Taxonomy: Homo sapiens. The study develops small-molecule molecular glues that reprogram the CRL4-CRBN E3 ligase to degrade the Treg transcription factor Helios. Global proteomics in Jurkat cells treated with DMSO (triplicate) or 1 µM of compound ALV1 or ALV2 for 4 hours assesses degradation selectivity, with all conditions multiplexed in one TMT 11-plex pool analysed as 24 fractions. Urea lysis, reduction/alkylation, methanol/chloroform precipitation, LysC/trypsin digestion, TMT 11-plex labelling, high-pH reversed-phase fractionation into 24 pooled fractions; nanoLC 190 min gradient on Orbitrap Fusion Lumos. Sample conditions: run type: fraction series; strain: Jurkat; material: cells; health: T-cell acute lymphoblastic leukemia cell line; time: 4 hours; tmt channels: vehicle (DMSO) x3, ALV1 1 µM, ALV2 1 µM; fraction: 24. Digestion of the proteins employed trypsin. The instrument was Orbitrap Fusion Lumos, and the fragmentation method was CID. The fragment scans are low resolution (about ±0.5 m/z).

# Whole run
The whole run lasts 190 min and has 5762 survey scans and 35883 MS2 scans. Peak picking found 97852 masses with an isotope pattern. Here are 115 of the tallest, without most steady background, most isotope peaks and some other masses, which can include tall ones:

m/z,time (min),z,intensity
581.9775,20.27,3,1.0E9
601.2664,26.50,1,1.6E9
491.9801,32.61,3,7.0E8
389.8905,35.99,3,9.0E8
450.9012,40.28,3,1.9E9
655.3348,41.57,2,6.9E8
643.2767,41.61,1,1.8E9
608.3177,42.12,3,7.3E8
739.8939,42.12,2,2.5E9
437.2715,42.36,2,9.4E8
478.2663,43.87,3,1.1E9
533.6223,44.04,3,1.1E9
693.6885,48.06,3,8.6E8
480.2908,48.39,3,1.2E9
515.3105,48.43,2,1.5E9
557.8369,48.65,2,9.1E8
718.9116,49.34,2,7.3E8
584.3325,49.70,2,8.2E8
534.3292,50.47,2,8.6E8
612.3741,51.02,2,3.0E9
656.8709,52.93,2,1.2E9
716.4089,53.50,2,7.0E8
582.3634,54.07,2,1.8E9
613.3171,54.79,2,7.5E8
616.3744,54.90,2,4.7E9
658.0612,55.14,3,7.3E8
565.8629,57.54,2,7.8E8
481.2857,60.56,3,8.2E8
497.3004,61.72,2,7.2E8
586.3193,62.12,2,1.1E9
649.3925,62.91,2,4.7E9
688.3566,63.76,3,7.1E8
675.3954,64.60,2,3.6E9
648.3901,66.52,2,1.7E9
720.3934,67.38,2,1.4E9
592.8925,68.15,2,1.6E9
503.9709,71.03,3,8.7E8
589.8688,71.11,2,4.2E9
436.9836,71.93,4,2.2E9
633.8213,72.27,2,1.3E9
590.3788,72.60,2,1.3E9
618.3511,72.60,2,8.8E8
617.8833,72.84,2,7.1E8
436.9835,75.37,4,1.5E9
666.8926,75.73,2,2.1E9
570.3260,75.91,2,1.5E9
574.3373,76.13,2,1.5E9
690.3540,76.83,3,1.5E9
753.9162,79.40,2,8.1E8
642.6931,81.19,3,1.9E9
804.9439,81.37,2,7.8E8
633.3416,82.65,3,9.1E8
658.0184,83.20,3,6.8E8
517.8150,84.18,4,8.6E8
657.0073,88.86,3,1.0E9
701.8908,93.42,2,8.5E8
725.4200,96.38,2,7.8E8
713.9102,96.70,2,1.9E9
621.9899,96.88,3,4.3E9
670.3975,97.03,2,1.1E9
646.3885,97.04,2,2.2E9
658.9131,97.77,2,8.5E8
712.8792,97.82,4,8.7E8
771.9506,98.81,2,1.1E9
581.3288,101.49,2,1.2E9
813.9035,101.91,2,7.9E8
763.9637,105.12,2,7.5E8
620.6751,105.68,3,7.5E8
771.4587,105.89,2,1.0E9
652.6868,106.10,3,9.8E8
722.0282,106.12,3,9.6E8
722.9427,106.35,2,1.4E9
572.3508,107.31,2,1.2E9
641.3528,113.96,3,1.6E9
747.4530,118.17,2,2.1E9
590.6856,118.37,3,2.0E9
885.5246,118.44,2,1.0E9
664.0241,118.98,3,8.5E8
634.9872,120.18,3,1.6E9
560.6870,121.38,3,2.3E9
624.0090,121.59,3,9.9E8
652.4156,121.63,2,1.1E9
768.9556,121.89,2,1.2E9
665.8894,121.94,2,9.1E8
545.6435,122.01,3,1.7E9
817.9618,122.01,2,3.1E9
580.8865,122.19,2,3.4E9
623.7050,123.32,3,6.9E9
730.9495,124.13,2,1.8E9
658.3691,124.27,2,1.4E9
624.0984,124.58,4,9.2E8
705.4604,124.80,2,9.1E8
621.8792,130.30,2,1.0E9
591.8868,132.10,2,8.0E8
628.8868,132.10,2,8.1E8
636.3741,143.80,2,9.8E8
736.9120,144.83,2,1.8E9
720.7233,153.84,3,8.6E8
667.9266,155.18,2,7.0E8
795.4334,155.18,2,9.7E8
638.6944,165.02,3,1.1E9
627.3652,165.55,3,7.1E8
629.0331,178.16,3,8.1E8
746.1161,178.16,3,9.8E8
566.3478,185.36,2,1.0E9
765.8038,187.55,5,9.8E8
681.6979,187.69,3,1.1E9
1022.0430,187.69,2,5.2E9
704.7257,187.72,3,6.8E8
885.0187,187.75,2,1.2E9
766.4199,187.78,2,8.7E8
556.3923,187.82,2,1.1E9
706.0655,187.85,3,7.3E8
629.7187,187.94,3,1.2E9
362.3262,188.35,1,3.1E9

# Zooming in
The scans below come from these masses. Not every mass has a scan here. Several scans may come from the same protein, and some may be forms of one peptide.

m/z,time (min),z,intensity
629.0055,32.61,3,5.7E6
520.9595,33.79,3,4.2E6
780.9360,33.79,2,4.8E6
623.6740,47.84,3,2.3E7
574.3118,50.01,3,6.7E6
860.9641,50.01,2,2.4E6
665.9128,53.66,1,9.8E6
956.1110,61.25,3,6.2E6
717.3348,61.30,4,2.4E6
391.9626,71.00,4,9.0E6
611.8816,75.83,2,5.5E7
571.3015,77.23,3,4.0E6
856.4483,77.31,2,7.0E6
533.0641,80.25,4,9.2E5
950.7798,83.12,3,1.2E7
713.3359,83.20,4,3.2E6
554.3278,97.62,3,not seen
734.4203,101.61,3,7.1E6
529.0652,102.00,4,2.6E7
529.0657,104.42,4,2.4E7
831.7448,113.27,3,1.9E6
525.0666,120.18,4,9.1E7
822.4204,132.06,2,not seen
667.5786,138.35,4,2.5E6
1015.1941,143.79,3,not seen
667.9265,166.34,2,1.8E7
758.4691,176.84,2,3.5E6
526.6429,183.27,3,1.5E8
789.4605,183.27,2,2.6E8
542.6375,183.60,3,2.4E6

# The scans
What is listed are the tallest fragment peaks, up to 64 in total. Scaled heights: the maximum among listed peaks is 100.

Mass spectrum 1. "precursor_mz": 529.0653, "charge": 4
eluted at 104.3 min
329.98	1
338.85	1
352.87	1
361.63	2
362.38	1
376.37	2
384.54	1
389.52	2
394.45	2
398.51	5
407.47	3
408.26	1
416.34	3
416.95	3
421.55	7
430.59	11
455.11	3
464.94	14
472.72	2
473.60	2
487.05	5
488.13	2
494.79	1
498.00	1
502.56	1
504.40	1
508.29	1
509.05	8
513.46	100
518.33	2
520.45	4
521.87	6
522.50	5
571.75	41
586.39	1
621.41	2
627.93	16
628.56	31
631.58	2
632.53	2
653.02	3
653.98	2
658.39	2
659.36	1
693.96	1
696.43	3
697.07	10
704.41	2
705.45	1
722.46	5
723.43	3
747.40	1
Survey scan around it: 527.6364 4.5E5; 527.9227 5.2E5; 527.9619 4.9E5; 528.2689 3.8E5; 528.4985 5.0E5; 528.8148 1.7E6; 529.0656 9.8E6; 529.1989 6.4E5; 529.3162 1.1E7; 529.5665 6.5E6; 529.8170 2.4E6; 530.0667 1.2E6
ID: (+229.16)-M(+15.99)MLTHLVVRPGLGSK(+229.16)
ID confidence: favoured
Competing matches: (+229.16)-MM(+15.99)LTHLVVRPGLGSK(+229.16) [outside chance]
The site of the modification is ambiguous.
Assigned peaks (best match): b5++ 430.59 | y11+++ 464.94 | y3 520.45 | y8++ 521.87 | y9++ 571.75 | b3 621.41 | y10++ 627.93 | y11++ 696.43 | b4 722.46 | b4 M+1 723.43

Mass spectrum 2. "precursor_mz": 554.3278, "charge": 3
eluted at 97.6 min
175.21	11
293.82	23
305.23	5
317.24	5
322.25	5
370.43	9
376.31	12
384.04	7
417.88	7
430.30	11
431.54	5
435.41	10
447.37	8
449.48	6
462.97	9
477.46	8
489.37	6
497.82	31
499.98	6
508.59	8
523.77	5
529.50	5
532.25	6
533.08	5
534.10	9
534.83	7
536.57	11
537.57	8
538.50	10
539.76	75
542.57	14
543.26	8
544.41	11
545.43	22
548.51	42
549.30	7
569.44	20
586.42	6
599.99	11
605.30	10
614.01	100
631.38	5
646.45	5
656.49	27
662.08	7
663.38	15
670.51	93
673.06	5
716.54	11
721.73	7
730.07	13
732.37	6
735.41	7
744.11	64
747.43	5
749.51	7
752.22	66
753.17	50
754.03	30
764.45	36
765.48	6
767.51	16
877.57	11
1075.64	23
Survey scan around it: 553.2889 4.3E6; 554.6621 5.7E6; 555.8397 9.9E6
ID: (+229.16)-SLRPTITNNLFR
ID confidence: secure
Assigned peaks: y1 175.21 | b3++ 293.82 | y2-NH3 305.23 | b1 317.24 | y2 322.25 | b2 430.30 | y3 435.41 | b6++ 449.48 | b7++ 499.98 | y4-NH3 532.25 | y9++ 538.50 | parent-H2O+++ 548.51 | b3-NH3 569.44 | b3 586.42 | b9++ 614.01 | y5-NH3 646.45 | y5 663.38 | b10++ 670.51 | y11++ 673.06 | b11++ 744.11 | y6-NH3 747.43 | y6 764.45 | y6 M+1 765.48 | b5-NH3 767.51 | y7 877.57 | y9 1075.64

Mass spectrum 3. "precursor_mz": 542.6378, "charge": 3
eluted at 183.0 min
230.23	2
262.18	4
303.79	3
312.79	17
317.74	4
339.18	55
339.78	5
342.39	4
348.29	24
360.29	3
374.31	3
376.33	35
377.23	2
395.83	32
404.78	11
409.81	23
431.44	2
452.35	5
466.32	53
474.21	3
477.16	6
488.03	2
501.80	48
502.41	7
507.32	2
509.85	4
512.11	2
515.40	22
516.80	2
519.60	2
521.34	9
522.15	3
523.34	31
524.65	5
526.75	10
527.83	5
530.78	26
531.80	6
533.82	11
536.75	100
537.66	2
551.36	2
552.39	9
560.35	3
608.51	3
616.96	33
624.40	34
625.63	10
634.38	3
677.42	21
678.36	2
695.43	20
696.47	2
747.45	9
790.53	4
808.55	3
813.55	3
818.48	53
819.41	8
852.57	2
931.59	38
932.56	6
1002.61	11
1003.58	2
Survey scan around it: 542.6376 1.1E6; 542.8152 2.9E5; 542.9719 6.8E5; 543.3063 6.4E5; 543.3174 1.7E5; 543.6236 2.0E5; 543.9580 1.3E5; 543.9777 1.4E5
ID: (+229.16)-AW(+31.99)DIAIATM(+15.99)K(+229.16)
ID confidence: probable
Assigned peaks: y2++ 262.18 | y3++ 312.79 | y4++ 348.29 | y1 376.33 | y1 M+1 377.23 | y5-H2O++ 395.83 | y5++ 404.78 | b5++ 409.81 | b6++ 466.32 | b7++ 501.80 | y2 523.34 | parent-H2O+++ 536.75 | b8++ 552.39 | b9-H2O++ 616.96 | y3 624.40 | b3 634.38 | y4-H2O 677.42 | y4-H2O M+1 678.36 | y4 695.43 | y4 M+1 696.47 | b4 747.45 | y5 808.55 | b5 818.48 | b5 M+1 819.41 | b6 931.59 | b6 M+1 932.56 | b7 1002.61 | b7 M+1 1003.58

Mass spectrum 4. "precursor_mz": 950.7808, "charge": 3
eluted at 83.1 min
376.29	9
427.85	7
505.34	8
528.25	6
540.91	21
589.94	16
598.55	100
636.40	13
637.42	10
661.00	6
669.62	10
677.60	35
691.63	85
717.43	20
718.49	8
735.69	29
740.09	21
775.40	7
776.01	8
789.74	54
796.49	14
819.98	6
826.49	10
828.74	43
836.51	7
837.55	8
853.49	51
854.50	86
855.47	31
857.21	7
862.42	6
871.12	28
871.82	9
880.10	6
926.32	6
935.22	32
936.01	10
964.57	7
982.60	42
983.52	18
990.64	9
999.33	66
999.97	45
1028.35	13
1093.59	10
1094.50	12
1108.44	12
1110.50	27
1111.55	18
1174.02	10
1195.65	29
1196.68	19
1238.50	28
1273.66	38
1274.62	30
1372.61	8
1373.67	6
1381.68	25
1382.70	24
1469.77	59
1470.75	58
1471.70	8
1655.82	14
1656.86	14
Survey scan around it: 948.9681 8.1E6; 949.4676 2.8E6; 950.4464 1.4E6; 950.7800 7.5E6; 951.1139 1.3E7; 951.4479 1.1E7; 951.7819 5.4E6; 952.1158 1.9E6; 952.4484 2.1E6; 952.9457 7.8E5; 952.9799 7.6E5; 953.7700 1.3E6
ID: (+229.16)-TQSGNHPEDWPVYQEGC(+57.02)MEK(+229.16)
ID confidence: secure
Assigned peaks: y1 376.29 | y2 505.34 | b3-H2O 528.25 | b8++ 540.91 | b9++ 598.55 | y3 636.40 | b10++ 691.63 | b5 717.43 | b5 M+1 718.49 | y10++ 735.69 | b11++ 740.09 | b12++ 789.74 | y4 796.49 | a6 826.49 | y11++ 828.74 | b6-NH3 837.55 | y5 853.49 | b6 854.50 | b6 M+1 855.47 | b13++ 871.12 | b14++ 935.22 | y6-H2O 964.57 | y6 982.60 | y6 M+1 983.52 | b15-H2O++ or y14-NH3++ 990.64 | y14++ or b15++ 999.33 | b16++ 1028.35 | y7-NH3 1093.59 | b17++ 1108.44 | y7 1110.50 | y7 M+1 1111.55 | b9 1195.65 | b19++ 1238.50 | y8 1273.66 | y8 M+1 1274.62 | y9 1372.61 | y9 M+1 1373.67 | b10 1381.68 | b10 M+1 1382.70 | y10 1469.77 | y10 M+1 1470.75 | y11 1655.82 | y11 M+1 1656.86

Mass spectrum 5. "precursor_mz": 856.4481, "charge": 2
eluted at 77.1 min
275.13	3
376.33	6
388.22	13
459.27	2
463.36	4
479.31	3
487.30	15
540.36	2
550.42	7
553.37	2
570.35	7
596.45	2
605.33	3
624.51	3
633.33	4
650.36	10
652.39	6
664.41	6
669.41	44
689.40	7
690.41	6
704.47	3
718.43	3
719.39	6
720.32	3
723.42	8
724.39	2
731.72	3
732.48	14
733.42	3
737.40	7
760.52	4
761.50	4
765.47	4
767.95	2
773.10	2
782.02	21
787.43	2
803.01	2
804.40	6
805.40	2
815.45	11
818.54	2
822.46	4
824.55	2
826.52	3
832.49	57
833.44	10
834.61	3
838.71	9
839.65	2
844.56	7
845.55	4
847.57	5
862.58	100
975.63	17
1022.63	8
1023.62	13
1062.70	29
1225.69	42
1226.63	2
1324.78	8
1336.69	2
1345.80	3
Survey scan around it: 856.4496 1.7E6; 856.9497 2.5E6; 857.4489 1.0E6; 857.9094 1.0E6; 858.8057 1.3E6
ID: NC(+57.02)LVYSIPTNSSK(+229.16)
ID confidence: secure
Assigned peaks: b2 275.13 | y1 376.33 | b3 388.22 | a4 459.27 | y2 463.36 | b4 487.30 | y3 550.42 | b5-NH3 633.33 | b5 650.36 | y4 664.41 | b6-H2O 719.39 | b6 737.40 | y5 765.47 | a7 822.46 | b7-H2O 832.49 | y6-H2O 844.56 | parent-H2O++ 847.57 | y6 862.58 | y7 975.63 | y8 1062.70 | y9 1225.69 | y9 M+1 1226.63 | y10 1324.78 | b12 1336.69

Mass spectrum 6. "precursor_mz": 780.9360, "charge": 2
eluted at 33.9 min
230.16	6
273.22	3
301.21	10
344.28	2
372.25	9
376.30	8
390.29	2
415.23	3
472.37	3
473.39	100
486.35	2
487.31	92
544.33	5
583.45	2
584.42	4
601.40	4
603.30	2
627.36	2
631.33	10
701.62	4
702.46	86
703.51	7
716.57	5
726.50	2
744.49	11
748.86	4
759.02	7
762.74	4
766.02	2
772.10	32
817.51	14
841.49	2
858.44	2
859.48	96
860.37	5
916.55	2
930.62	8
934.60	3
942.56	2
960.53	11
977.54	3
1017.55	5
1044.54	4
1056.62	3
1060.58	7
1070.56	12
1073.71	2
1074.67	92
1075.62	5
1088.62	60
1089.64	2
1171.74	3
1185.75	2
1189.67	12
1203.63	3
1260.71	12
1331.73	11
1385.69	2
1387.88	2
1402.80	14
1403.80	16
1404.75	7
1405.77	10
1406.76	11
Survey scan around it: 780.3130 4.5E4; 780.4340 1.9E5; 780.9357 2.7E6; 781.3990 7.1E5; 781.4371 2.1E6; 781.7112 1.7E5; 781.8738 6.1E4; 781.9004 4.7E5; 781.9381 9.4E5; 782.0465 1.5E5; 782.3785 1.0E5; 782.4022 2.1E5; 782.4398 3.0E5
ID: (+229.16)-AADGSLDTQPK(+229.16)
ID confidence: secure
Assigned peaks: a1 273.22 | b1 301.21 | a2 344.28 | b2 372.25 | y1 376.30 | y2 473.39 | b3 487.31 | b4 544.33 | y3-H2O 583.45 | y3-NH3 584.42 | y3 601.40 | b5 631.33 | y4 702.46 | y4 M+1 703.51 | b6-H2O 726.50 | b6 744.49 | parent-H2O++ 772.10 | y5 817.51 | b7-H2O 841.49 | b7 859.48 | b7 M+1 860.37 | y6 930.62 | b8-H2O 942.56 | b8 960.53 | y7 1017.55 | y8-H2O 1056.62 | a9 1060.58 | b9-H2O 1070.56 | y8 1074.67 | y8 M+1 1075.62 | b9 1088.62 | b9 M+1 1089.64 | y9-H2O 1171.74 | b10 1185.75 | y9 1189.67 | y10 1260.71

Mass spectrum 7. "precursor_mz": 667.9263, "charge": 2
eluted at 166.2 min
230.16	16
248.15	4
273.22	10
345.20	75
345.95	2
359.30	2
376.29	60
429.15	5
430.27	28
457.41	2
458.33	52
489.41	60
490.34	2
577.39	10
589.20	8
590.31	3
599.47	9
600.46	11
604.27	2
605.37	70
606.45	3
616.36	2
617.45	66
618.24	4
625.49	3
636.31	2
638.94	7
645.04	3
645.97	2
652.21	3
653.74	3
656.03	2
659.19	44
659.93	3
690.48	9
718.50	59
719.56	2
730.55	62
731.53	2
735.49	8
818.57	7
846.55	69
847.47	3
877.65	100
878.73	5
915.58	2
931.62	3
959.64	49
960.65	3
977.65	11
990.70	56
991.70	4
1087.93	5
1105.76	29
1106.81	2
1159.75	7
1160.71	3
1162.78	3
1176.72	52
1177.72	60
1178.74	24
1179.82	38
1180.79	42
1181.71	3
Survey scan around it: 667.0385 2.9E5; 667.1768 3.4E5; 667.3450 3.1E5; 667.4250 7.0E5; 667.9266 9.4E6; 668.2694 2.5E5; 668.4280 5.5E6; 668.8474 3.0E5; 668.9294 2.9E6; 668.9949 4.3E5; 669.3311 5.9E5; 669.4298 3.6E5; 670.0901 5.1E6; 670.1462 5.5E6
ID: (+229.16)-DIFLQLK(+229.16)
ID confidence: secure
Assigned peaks: b1 345.20 | y1-NH3 359.30 | y1 376.29 | a2 430.27 | b2 458.33 | y2 489.41 | y2 M+1 490.34 | a3 577.39 | y3-H2O 599.47 | y3-NH3 600.46 | b3 605.37 | b3 M+1 606.45 | y3 617.45 | parent-H2O++ 659.19 | a4 690.48 | b4 718.50 | b4 M+1 719.56 | y4 730.55 | y4 M+1 731.53 | a5 818.57 | b5 846.55 | b5 M+1 847.47 | y5 877.65 | y5 M+1 878.73 | a6 931.62 | b6 959.64 | b6 M+1 960.65 | y6 990.70 | y6 M+1 991.70

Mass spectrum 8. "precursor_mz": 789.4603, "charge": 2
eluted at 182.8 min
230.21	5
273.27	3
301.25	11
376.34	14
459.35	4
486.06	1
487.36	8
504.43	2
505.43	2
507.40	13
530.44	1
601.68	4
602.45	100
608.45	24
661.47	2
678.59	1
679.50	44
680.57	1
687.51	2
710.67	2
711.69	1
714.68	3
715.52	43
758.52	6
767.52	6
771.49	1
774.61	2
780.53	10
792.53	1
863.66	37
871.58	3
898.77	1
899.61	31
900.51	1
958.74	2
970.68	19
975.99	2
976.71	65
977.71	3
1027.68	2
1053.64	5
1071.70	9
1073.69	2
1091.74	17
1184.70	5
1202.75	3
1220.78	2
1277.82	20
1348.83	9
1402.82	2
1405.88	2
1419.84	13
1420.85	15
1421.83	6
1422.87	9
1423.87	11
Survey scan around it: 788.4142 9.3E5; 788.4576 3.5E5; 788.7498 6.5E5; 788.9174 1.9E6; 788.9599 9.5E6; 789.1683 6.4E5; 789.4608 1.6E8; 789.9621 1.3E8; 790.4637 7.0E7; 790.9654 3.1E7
ID: (+229.16)-AWDIAIATMK(+229.16)
ID confidence: secure
Assigned peaks: a1 273.27 | b1 301.25 | y1 376.34 | a2 459.35 | b2 487.36 | y2 507.40 | b3 602.45 | y3 608.45 | y4 679.50 | y4 M+1 680.57 | b4 715.52 | a5 758.52 | y5-H2O 774.61 | parent-H2O++ 780.53 | y6 863.66 | a6 871.58 | b6 899.61 | b6 M+1 900.51 | b7 970.68 | y7 976.71 | y7 M+1 977.71 | b8-H2O 1053.64 | b8 1071.70 | y8-H2O 1073.69 | y8 1091.74 | b9-H2O 1184.70 | b9 1202.75 | y9 1277.82

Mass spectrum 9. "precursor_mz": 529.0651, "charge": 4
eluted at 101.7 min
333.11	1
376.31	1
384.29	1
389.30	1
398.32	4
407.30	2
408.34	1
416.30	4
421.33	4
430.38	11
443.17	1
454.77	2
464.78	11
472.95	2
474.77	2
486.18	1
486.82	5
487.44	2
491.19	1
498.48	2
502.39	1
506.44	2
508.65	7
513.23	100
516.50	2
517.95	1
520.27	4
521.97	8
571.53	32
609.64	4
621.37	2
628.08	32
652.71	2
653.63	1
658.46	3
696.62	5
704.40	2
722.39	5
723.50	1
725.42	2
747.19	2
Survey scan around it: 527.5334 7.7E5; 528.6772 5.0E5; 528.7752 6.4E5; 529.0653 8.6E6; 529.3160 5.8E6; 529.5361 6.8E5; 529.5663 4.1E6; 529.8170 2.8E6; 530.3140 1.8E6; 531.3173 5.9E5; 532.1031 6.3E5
ID: (+229.16)-M(+15.99)MLTHLVVRPGLGSK(+229.16)
ID confidence: uncertain
Competing matches: (+229.16)-MM(+15.99)LTHLVVRPGLGSK(+229.16) [uncertain]
The site of the modification is ambiguous.
Assigned peaks (best match): b5++ 430.38 | y11+++ 464.78 | b6++ 486.82 | y3 520.27 | y8++ 521.97 | y9++ 571.53 | y10++ 628.08 | y11++ 696.62 | b4-H2O 704.40 | b4 722.39 | b4 M+1 723.50

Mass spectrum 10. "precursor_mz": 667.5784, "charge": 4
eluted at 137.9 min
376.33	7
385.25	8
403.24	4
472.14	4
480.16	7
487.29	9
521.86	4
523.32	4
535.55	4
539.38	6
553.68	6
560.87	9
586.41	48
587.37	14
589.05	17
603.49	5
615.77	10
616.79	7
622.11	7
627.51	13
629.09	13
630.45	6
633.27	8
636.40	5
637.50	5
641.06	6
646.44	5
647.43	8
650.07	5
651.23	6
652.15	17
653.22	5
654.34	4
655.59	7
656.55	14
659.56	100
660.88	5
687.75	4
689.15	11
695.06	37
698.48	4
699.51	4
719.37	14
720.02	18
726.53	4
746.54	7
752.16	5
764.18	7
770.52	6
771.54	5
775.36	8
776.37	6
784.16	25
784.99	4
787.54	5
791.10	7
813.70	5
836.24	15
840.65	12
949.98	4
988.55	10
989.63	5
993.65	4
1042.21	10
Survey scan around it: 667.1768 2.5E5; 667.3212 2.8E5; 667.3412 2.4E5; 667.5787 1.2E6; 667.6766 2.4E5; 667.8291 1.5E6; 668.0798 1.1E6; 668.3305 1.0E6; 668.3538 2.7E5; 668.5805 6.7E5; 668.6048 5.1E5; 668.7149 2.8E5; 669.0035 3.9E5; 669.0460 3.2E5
ID: (+229.16)-QEVPSW(+31.99)LENM(+15.99)AYEHHYK(+229.16)
ID confidence: probable
Assigned peaks: y1 376.33 | b2 487.29 | y2 539.38 | y11+++ 560.87 | b3 586.41 | b3 M+1 587.37 | y7++ 589.05 | b8++ 615.77 | y3-NH3 659.56 | y14+++ 695.06 | y9++ 719.37 | b5 770.52 | y10++ 784.16 | y11++ 840.65 | b6 988.55 | b6 M+1 989.63

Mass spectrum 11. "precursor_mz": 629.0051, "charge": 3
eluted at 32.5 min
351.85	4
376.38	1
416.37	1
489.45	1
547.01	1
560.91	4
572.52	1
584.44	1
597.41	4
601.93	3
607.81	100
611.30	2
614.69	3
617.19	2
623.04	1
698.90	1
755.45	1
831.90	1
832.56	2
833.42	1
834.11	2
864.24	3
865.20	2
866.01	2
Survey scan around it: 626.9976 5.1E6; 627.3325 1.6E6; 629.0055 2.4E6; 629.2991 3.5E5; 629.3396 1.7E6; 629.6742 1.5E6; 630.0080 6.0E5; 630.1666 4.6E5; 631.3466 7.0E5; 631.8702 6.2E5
ID: (+229.16)-K(+229.16)DEC(+57.02)EEM(+15.99)LK(+229.16)
ID confidence: probable
Assigned peaks: b2++ 351.85 | b5++ 560.91

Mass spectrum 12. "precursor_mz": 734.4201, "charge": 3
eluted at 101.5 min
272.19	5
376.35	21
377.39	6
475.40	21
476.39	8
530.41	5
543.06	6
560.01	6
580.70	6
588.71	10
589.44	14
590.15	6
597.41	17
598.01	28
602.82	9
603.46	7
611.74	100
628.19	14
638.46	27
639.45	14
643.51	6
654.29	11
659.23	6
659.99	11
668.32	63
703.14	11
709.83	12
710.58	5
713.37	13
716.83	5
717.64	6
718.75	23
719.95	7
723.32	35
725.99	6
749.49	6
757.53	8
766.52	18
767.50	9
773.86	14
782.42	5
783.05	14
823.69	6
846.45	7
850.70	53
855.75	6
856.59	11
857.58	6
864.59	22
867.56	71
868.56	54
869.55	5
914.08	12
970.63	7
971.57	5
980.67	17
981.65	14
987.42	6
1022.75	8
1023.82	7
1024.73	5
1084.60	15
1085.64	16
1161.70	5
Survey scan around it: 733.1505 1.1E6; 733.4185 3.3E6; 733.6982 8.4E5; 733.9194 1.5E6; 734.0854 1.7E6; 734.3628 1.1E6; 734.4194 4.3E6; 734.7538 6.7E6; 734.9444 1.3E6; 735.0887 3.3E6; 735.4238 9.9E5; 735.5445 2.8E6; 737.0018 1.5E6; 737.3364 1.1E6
ID: (+229.16)-SNVLNVNNHITQYVK(+229.16)
ID confidence: secure
Assigned peaks: y1 376.35 | y1 M+1 377.39 | y2 475.40 | y2 M+1 476.39 | b3 530.41 | b8++ 543.06 | b9-NH3++ or b9-H2O++ 602.82 | b9++ 611.74 | y3 638.46 | y3 M+1 639.45 | b4 643.51 | b10++ 668.32 | b11++ 718.75 | y10++ 723.32 | y4-NH3 749.49 | b5 757.53 | y4 766.52 | y4 M+1 767.50 | b12++ 782.42 | b6 856.59 | b6 M+1 857.58 | y5 867.56 | b7 970.63 | b7 M+1 971.57 | y6 980.67 | b8 1084.60

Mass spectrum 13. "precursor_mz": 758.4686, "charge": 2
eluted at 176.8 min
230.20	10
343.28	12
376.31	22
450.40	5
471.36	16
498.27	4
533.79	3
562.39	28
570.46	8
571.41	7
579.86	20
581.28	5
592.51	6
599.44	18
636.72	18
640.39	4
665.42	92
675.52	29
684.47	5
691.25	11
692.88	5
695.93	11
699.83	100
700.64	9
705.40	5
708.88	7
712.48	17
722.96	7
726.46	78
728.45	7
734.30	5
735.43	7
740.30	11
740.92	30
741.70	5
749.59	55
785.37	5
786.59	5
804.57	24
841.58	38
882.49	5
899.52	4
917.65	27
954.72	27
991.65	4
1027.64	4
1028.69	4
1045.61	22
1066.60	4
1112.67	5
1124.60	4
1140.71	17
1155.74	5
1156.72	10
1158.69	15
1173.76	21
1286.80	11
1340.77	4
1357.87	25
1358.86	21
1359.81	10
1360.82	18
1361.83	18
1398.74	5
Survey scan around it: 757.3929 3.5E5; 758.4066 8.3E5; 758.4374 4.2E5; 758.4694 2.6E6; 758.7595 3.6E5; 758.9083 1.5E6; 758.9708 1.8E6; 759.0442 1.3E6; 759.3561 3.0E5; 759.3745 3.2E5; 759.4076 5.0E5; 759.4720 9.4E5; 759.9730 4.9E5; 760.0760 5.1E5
ID: (+229.16)-LQQLELWK(+229.16)
ID confidence: secure
Assigned peaks: b1 343.28 | y1 376.31 | y5-H2O++ 450.40 | b2 471.36 | y2 562.39 | b3-H2O 581.28 | b3 599.44 | y3 675.52 | a4 684.47 | b4 712.48 | parent-H2O++ 749.59 | y4-H2O 786.59 | y4 804.57 | b5 841.58 | y5-H2O 899.52 | y5 917.65 | b6 954.72 | y6-H2O 1027.64 | y6 1045.61 | a7 1112.67 | b7 1140.71 | y7-H2O 1155.74 | y7-NH3 1156.72 | y7 1173.76

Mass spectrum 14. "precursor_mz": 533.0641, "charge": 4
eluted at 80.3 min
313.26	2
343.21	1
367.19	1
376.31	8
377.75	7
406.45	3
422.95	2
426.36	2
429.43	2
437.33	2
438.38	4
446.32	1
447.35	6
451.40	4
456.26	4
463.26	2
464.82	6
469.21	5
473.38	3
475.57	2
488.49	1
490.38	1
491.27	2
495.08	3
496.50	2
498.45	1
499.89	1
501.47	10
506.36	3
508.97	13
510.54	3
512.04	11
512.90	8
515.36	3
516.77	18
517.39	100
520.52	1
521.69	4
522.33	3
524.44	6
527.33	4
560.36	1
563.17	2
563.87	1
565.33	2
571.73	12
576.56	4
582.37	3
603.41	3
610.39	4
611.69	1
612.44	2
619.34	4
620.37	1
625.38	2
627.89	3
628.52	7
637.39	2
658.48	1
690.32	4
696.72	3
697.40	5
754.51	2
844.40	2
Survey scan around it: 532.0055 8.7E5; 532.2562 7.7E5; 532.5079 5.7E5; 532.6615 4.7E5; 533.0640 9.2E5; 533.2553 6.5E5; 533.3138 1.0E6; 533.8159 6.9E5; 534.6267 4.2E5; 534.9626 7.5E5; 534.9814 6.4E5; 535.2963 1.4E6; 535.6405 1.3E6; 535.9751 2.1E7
ID: (+229.16)-M(+15.99)M(+15.99)LTHLVVRPGLGSK(+229.16)
ID confidence: secure
Assigned peaks: y1 376.31 | y9++ 571.73 | y10++ 627.89 | y5 690.32

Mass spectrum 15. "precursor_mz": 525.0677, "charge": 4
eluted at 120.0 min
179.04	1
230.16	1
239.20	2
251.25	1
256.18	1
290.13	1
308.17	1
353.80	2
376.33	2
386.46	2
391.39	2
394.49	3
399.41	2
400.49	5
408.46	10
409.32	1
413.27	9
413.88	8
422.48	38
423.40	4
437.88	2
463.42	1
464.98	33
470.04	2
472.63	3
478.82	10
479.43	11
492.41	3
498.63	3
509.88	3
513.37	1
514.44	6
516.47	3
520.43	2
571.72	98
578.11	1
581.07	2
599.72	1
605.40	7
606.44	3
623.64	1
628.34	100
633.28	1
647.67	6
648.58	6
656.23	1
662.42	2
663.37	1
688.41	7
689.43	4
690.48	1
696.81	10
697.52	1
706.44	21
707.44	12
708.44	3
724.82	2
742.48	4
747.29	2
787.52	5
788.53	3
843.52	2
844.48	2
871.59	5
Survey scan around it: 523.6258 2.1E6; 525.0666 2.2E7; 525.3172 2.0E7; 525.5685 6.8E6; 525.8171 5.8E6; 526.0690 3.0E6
Relative to scan 14, the neutral mass is about 31.99 Da lighter. The peaks in common include scan 14's y1, y9++ and y10++.
ID: (+229.16)-MMLTHLVVRPGLGSK(+229.16)
ID confidence: secure
Assigned peaks: y1 376.33 | y6++ 394.49 | y10-H2O+++ or b5-H2O++ 413.27 | b5++ 422.48 | y11+++ 464.98 | y7++ 472.63 | b6++ 478.82 | b2 492.41 | y3 520.43 | y9++ 571.72 | b3 605.40 | b3 M+1 606.44 | y10++ 628.34 | b4-H2O 688.41 | b4-H2O M+1 689.43 | y11++ 696.81 | b4 706.44 | b4 M+1 707.44 | y12++ 747.29 | y6 787.52 | y6 M+1 788.53 | b5 843.52

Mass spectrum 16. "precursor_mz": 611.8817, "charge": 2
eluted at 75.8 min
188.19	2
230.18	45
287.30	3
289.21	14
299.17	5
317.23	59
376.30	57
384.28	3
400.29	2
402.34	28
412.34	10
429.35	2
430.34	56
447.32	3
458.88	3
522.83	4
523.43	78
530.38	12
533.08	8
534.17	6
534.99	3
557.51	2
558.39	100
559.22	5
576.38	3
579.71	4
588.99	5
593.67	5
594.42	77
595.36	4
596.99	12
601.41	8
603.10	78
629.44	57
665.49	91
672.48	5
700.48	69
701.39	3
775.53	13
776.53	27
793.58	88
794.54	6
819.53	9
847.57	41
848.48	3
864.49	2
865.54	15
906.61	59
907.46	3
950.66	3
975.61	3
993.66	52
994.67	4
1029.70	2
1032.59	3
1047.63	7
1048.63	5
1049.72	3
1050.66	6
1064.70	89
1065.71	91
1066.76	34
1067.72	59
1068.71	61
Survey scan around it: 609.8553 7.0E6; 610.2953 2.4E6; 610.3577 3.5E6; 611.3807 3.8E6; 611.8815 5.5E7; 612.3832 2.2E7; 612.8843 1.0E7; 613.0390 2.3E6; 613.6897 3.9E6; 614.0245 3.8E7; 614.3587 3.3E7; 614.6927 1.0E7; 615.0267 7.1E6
ID: (+229.16)-SIQAAFK(+229.16)
ID confidence: secure
Assigned peaks: a1 289.21 | b1 317.23 | y1 376.30 | a2 402.34 | b2-H2O 412.34 | b2 430.34 | y2 523.43 | a3 530.38 | b3 558.39 | b3 M+1 559.22 | y3-H2O 576.38 | y3 594.42 | y3 M+1 595.36 | a4 601.41 | parent-H2O++ 603.10 | b4 629.44 | y4 665.49 | a5 672.48 | b5 700.48 | b5 M+1 701.39 | y5-H2O 775.53 | y5-NH3 776.53 | y5 793.58 | y5 M+1 794.54 | a6 819.53 | b6 847.57 | b6 M+1 848.48 | y6 906.61 | y6 M+1 907.46

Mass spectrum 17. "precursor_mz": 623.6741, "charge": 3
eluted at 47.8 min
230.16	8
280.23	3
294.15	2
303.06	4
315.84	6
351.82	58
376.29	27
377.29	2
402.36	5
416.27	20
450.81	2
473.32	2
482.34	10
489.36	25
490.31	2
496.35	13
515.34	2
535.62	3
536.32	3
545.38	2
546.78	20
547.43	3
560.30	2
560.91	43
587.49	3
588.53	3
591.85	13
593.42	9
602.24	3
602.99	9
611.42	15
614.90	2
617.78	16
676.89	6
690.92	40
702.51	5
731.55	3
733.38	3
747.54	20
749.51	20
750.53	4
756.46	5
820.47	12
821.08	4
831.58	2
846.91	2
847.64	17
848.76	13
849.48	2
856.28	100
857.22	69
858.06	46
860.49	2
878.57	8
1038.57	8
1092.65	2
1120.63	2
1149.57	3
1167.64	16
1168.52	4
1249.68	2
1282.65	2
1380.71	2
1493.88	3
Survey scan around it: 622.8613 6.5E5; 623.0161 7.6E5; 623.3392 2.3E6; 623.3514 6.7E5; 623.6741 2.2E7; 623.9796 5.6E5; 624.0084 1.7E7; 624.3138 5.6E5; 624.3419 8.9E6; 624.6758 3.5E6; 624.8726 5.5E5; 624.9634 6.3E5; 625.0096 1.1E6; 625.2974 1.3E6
ID: (+229.16)-K(+229.16)DEC(+57.02)EEMLK(+229.16)
ID confidence: secure
Assigned peaks: b2++ 351.82 | y1 376.29 | y1 M+1 377.29 | b3++ 416.27 | y2 489.36 | y2 M+1 490.31 | b4++ 496.35 | b5++ 560.91 | b1 587.49 | parent-H2O+++ 617.78 | b7++ 690.92 | b2 702.51 | y4-H2O 731.55 | b8++ 747.54 | y4 749.51 | y4 M+1 750.53 | b3 831.58 | y5-H2O 860.49 | y5 878.57 | y6 1038.57 | b5 1120.63 | y7-H2O 1149.57 | y7 1167.64 | y7 M+1 1168.52 | b6 1249.68 | y8 1282.65 | b7 1380.71 | b8 1493.88

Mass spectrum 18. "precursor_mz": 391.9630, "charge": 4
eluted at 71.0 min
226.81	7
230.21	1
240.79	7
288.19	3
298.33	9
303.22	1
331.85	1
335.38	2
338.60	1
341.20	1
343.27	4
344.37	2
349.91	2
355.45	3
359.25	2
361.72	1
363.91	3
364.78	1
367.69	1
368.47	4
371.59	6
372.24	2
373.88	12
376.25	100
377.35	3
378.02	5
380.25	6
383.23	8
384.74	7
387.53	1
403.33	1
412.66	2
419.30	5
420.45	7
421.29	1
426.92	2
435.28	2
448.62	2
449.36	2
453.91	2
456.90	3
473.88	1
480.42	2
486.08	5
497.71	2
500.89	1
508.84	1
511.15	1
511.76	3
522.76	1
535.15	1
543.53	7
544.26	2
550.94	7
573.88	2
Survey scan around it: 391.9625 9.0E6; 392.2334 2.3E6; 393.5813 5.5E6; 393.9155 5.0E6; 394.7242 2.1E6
ID: (+229.16)-LHDM(+15.99)LGPHMLR
ID confidence: favoured
Competing matches: (+229.16)-LHDMLGPHM(+15.99)LR [outside chance]
The site of the modification is ambiguous.
Assigned peaks (best match): y2 288.19 | b3++ 298.33 | b1 343.27 | b2 480.42

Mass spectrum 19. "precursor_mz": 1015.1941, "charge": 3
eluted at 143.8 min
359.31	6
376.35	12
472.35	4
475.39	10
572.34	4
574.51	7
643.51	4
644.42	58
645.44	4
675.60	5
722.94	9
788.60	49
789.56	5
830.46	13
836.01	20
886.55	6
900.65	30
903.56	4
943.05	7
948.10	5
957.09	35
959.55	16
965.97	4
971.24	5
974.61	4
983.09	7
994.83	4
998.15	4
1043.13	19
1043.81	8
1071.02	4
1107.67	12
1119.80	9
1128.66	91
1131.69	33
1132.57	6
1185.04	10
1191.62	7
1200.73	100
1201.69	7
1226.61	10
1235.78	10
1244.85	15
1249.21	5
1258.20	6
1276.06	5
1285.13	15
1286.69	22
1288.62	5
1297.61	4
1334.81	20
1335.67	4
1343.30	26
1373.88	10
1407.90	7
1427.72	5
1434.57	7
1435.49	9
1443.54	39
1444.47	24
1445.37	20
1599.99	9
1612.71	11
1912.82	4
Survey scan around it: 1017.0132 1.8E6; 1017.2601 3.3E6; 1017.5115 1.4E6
ID: (+229.16)-EIGDGEEGSGQRPEEIPMDLTVVK(+229.16)
ID confidence: secure
Assigned peaks: y1 376.35 | b2 472.35 | y2 475.39 | y3 574.51 | b4 644.42 | b4 M+1 645.44 | y4 675.60 | b12++ 722.94 | y5 788.60 | y5 M+1 789.56 | b6 830.46 | b14++ 836.01 | y6-NH3 886.55 | b15++ 900.65 | y6 903.56 | b16-H2O++ 948.10 | b16++ 957.09 | b7 959.55 | y15++ 971.24 | y17++ 1043.13 | b18++ 1071.02 | y18++ 1107.67 | b19-H2O++ 1119.80 | b19++ 1128.66 | y8 1131.69 | b20++ 1185.04 | y20++ 1200.73 | b21-H2O++ 1226.61 | b21++ 1235.78 | y9 1244.85 | y21-H2O++ 1249.21 | y21++ 1258.20 | b22++ 1285.13 | y22++ 1286.69 | b11 1288.62 | b23++ 1334.81 | y23++ 1343.30 | y10 1373.88 | b12-NH3 1427.72 | y12 1599.99

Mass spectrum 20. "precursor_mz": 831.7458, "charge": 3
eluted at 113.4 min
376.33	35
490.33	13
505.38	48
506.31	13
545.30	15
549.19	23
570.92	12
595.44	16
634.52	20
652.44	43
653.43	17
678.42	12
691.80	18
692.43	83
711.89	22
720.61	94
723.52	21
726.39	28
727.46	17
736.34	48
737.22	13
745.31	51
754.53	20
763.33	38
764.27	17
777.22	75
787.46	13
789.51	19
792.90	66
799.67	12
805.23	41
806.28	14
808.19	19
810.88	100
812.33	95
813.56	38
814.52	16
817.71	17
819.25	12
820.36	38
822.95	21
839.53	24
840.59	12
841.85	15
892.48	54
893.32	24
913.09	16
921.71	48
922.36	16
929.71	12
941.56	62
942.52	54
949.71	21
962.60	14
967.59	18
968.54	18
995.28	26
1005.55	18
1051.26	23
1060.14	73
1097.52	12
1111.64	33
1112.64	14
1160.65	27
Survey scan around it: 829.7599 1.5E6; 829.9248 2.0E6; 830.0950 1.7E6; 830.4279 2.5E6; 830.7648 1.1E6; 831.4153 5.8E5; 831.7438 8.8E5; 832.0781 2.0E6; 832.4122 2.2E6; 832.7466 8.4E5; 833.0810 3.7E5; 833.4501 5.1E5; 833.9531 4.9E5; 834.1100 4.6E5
ID: (+229.16)-HDIMIQ(+0.98)ENGNGLEC(+57.02)FEK(+229.16)
ID confidence: outside chance
Competing matches: (+229.16)-HDIMIQENGN(+0.98)GLEC(+57.02)FEK(+229.16) [outside chance]; (+229.16)-HDIMIQEN(+0.98)GNGLEC(+57.02)FEK(+229.16) [outside chance]
The site of the modification is ambiguous.
Assigned peaks (best match): y1 376.33 | y2 505.38 | y2 M+1 506.31 | b3 595.44 | y3 652.44 | y3 M+1 653.43 | b10++ 691.80 | b11++ 720.61 | b4 726.39 | b4 M+1 727.46 | y11++ 763.33 | b12++ 777.22 | y4 812.33 | b5 839.53 | b5 M+1 840.59 | b14++ 921.71 | y5 941.56 | b15++ 995.28 | b7 1097.52 | y7 1111.64 | y7 M+1 1112.64

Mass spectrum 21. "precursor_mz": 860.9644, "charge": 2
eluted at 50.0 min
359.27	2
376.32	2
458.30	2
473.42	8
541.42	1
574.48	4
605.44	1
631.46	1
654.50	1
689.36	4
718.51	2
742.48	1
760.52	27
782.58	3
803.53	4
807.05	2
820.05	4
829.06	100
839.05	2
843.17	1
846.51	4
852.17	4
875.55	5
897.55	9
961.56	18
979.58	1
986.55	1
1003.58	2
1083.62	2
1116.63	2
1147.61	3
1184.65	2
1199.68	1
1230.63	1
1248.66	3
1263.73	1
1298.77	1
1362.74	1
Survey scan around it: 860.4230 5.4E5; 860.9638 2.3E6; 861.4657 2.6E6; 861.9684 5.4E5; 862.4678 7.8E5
ID: (+229.16)-EVM(+15.99)LQN(+0.98)GETPK(+229.16)
ID confidence: secure
Assigned peaks: y1 376.32 | y2 473.42 | y3 574.48 | b4 718.51 | y5 760.52 | b5 846.51 | parent-H2O++ 852.17 | y6 875.55 | b6 961.56 | b8 1147.61 | b9-H2O 1230.63 | b9 1248.66

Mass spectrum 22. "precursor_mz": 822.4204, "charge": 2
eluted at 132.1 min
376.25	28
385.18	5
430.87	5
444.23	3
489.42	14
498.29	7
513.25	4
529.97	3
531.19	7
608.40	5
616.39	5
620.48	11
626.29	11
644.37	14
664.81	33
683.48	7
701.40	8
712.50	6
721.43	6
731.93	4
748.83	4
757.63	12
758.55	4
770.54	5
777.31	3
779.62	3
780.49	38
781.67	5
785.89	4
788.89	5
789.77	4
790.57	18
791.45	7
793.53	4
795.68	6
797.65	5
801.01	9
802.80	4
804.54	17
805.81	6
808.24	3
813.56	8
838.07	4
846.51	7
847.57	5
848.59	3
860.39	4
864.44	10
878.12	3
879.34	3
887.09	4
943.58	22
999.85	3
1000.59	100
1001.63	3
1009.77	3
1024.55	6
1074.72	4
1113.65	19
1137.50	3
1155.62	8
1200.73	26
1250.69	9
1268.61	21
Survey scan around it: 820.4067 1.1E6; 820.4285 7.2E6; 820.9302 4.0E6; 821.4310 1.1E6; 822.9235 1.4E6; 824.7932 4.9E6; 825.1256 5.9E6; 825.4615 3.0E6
ID: SDLQSLGYC(+57.02)MLK(+229.16)
ID confidence: secure
Assigned peaks: y1 376.25 | b4 444.23 | y2 489.42 | b5-H2O 513.25 | a6 616.39 | y3 620.48 | b6-H2O 626.29 | b6 644.37 | y9++ 664.81 | b7-H2O 683.48 | b7 701.40 | y10++ 721.43 | y4 780.49 | y4 M+1 781.67 | parent-H2O++ 813.56 | b8-H2O 846.51 | b8 864.44 | y5 943.58 | y6 1000.59 | y6 M+1 1001.63 | b9 1024.55 | y7 1113.65 | b10-H2O 1137.50 | b10 1155.62 | y8 1200.73 | b11-H2O 1250.69 | b11 1268.61

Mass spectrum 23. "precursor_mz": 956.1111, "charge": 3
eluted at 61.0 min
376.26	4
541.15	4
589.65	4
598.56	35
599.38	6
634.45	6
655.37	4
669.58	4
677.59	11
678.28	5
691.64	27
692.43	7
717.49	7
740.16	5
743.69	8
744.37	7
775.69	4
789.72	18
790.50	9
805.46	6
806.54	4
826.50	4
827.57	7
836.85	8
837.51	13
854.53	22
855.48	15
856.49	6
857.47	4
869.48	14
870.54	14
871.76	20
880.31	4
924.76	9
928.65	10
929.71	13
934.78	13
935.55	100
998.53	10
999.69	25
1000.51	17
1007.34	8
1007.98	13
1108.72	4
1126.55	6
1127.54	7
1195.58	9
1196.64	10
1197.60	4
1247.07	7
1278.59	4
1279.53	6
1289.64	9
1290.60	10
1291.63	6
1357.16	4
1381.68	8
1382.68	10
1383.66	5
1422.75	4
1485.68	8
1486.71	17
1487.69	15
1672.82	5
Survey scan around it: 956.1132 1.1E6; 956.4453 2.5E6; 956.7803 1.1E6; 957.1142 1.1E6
Relative to scan 4, the neutral mass is about 15.99 Da heavier. The peaks in common include scan 4's b6, b9, b9++, b10, b10++, b11++, b12++ and y1. Moved by the same mass: scan 4's y5 to 869.48, y6 to 998.53, y7 to 1126.55, y8 to 1289.64, y10 to 1485.68.
ID: (+229.16)-TQSGNHPEDWPVYQEGC(+57.02)M(+15.99)EK(+229.16)
ID confidence: secure
Assigned peaks: y1 376.26 | b9++ 598.56 | y3-H2O 634.45 | b10++ 691.64 | b5 717.49 | b11++ 740.16 | y10++ 743.69 | b12++ 789.72 | a6 826.50 | y11-H2O++ 827.57 | b6-NH3 837.51 | b6 854.53 | b6 M+1 855.48 | y5 869.48 | y6 998.53 | b15++ 999.69 | y14++ 1007.34 | y7 1126.55 | b9 1195.58 | y8 1289.64 | b10 1381.68 | y10 1485.68

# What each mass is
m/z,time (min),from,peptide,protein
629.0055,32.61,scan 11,(+229.16)-K(+229.16)DEC(+57.02)EEM(+15.99)LK(+229.16),KNTC1
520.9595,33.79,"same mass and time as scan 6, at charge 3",(+229.16)-AADGSLDTQPK(+229.16),TCF3
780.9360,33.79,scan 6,(+229.16)-AADGSLDTQPK(+229.16),TCF3
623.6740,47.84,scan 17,(+229.16)-K(+229.16)DEC(+57.02)EEMLK(+229.16),KNTC1
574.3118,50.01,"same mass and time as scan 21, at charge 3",(+229.16)-EVM(+15.99)LQN(+0.98)GETPK(+229.16),CHD4
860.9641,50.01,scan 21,(+229.16)-EVM(+15.99)LQN(+0.98)GETPK(+229.16),CHD4
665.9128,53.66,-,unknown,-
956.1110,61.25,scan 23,(+229.16)-TQSGNHPEDWPVYQEGC(+57.02)M(+15.99)EK(+229.16),CD82
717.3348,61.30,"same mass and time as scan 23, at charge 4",(+229.16)-TQSGNHPEDWPVYQEGC(+57.02)M(+15.99)EK(+229.16),CD82
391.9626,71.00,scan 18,(+229.16)-LHDM(+15.99)LGPHMLR (site uncertain),CHD4
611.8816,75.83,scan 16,(+229.16)-SIQAAFK(+229.16),VRK3
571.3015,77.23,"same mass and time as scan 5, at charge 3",NC(+57.02)LVYSIPTNSSK(+229.16),ZW10
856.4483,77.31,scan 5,NC(+57.02)LVYSIPTNSSK(+229.16),ZW10
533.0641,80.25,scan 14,(+229.16)-M(+15.99)M(+15.99)LTHLVVRPGLGSK(+229.16),CHD4 (or a close relative)
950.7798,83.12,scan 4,(+229.16)-TQSGNHPEDWPVYQEGC(+57.02)MEK(+229.16),CD82
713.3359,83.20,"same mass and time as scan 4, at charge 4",(+229.16)-TQSGNHPEDWPVYQEGC(+57.02)MEK(+229.16),CD82
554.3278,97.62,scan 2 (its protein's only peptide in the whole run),(+229.16)-SLRPTITNNLFR,RICTOR (rests on one peptide)
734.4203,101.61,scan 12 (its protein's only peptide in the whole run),(+229.16)-SNVLNVNNHITQYVK(+229.16),KIF18A (rests on one peptide)
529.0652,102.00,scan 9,(+229.16)-M(+15.99)MLTHLVVRPGLGSK(+229.16) (site uncertain),CHD4 (or a close relative)
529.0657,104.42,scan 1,(+229.16)-M(+15.99)MLTHLVVRPGLGSK(+229.16) (site uncertain),CHD4 (or a close relative)
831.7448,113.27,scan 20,(+229.16)-HDIMIQ(+0.98)ENGNGLEC(+57.02)FEK(+229.16) (site uncertain),PPAT
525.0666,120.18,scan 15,(+229.16)-MMLTHLVVRPGLGSK(+229.16),CHD4 (or a close relative)
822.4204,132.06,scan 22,SDLQSLGYC(+57.02)MLK(+229.16),VRK3
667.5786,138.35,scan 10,(+229.16)-QEVPSW(+31.99)LENM(+15.99)AYEHHYK(+229.16),DDX3X (or a close relative)
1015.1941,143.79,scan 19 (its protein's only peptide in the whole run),(+229.16)-EIGDGEEGSGQRPEEIPMDLTVVK(+229.16),ZNHIT6 (rests on one peptide)
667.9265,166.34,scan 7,(+229.16)-DIFLQLK(+229.16),KNTC1
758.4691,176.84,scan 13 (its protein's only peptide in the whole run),(+229.16)-LQQLELWK(+229.16),METTL22 (rests on one peptide)
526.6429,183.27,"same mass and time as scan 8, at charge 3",(+229.16)-AWDIAIATMK(+229.16),FKBP4
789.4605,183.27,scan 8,(+229.16)-AWDIAIATMK(+229.16),FKBP4
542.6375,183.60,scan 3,(+229.16)-AW(+31.99)DIAIATM(+15.99)K(+229.16),FKBP4

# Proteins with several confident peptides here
- Scans 1, 9, 14, 15, 18 and 21: 3 peptides of Chromodomain-helicase-DNA-binding protein 4 (CHD4, Q14839). These scans cover residues 946-956, 1192-1206 and 1671-1681 of its 1912 residues. 1 of the peptides could also come from a close relative.
- Scans 7, 11 and 17: 2 peptides of Kinetochore-associated protein 1 (KNTC1, P50748). These scans cover residues 551-557 and 977-985 of its 2209 residues.
- Scans 16 and 22: 2 peptides of Serine/threonine-protein kinase VRK3 (VRK3, Q8IV63). These scans cover residues 11-17 and 371-382 of its 474 residues.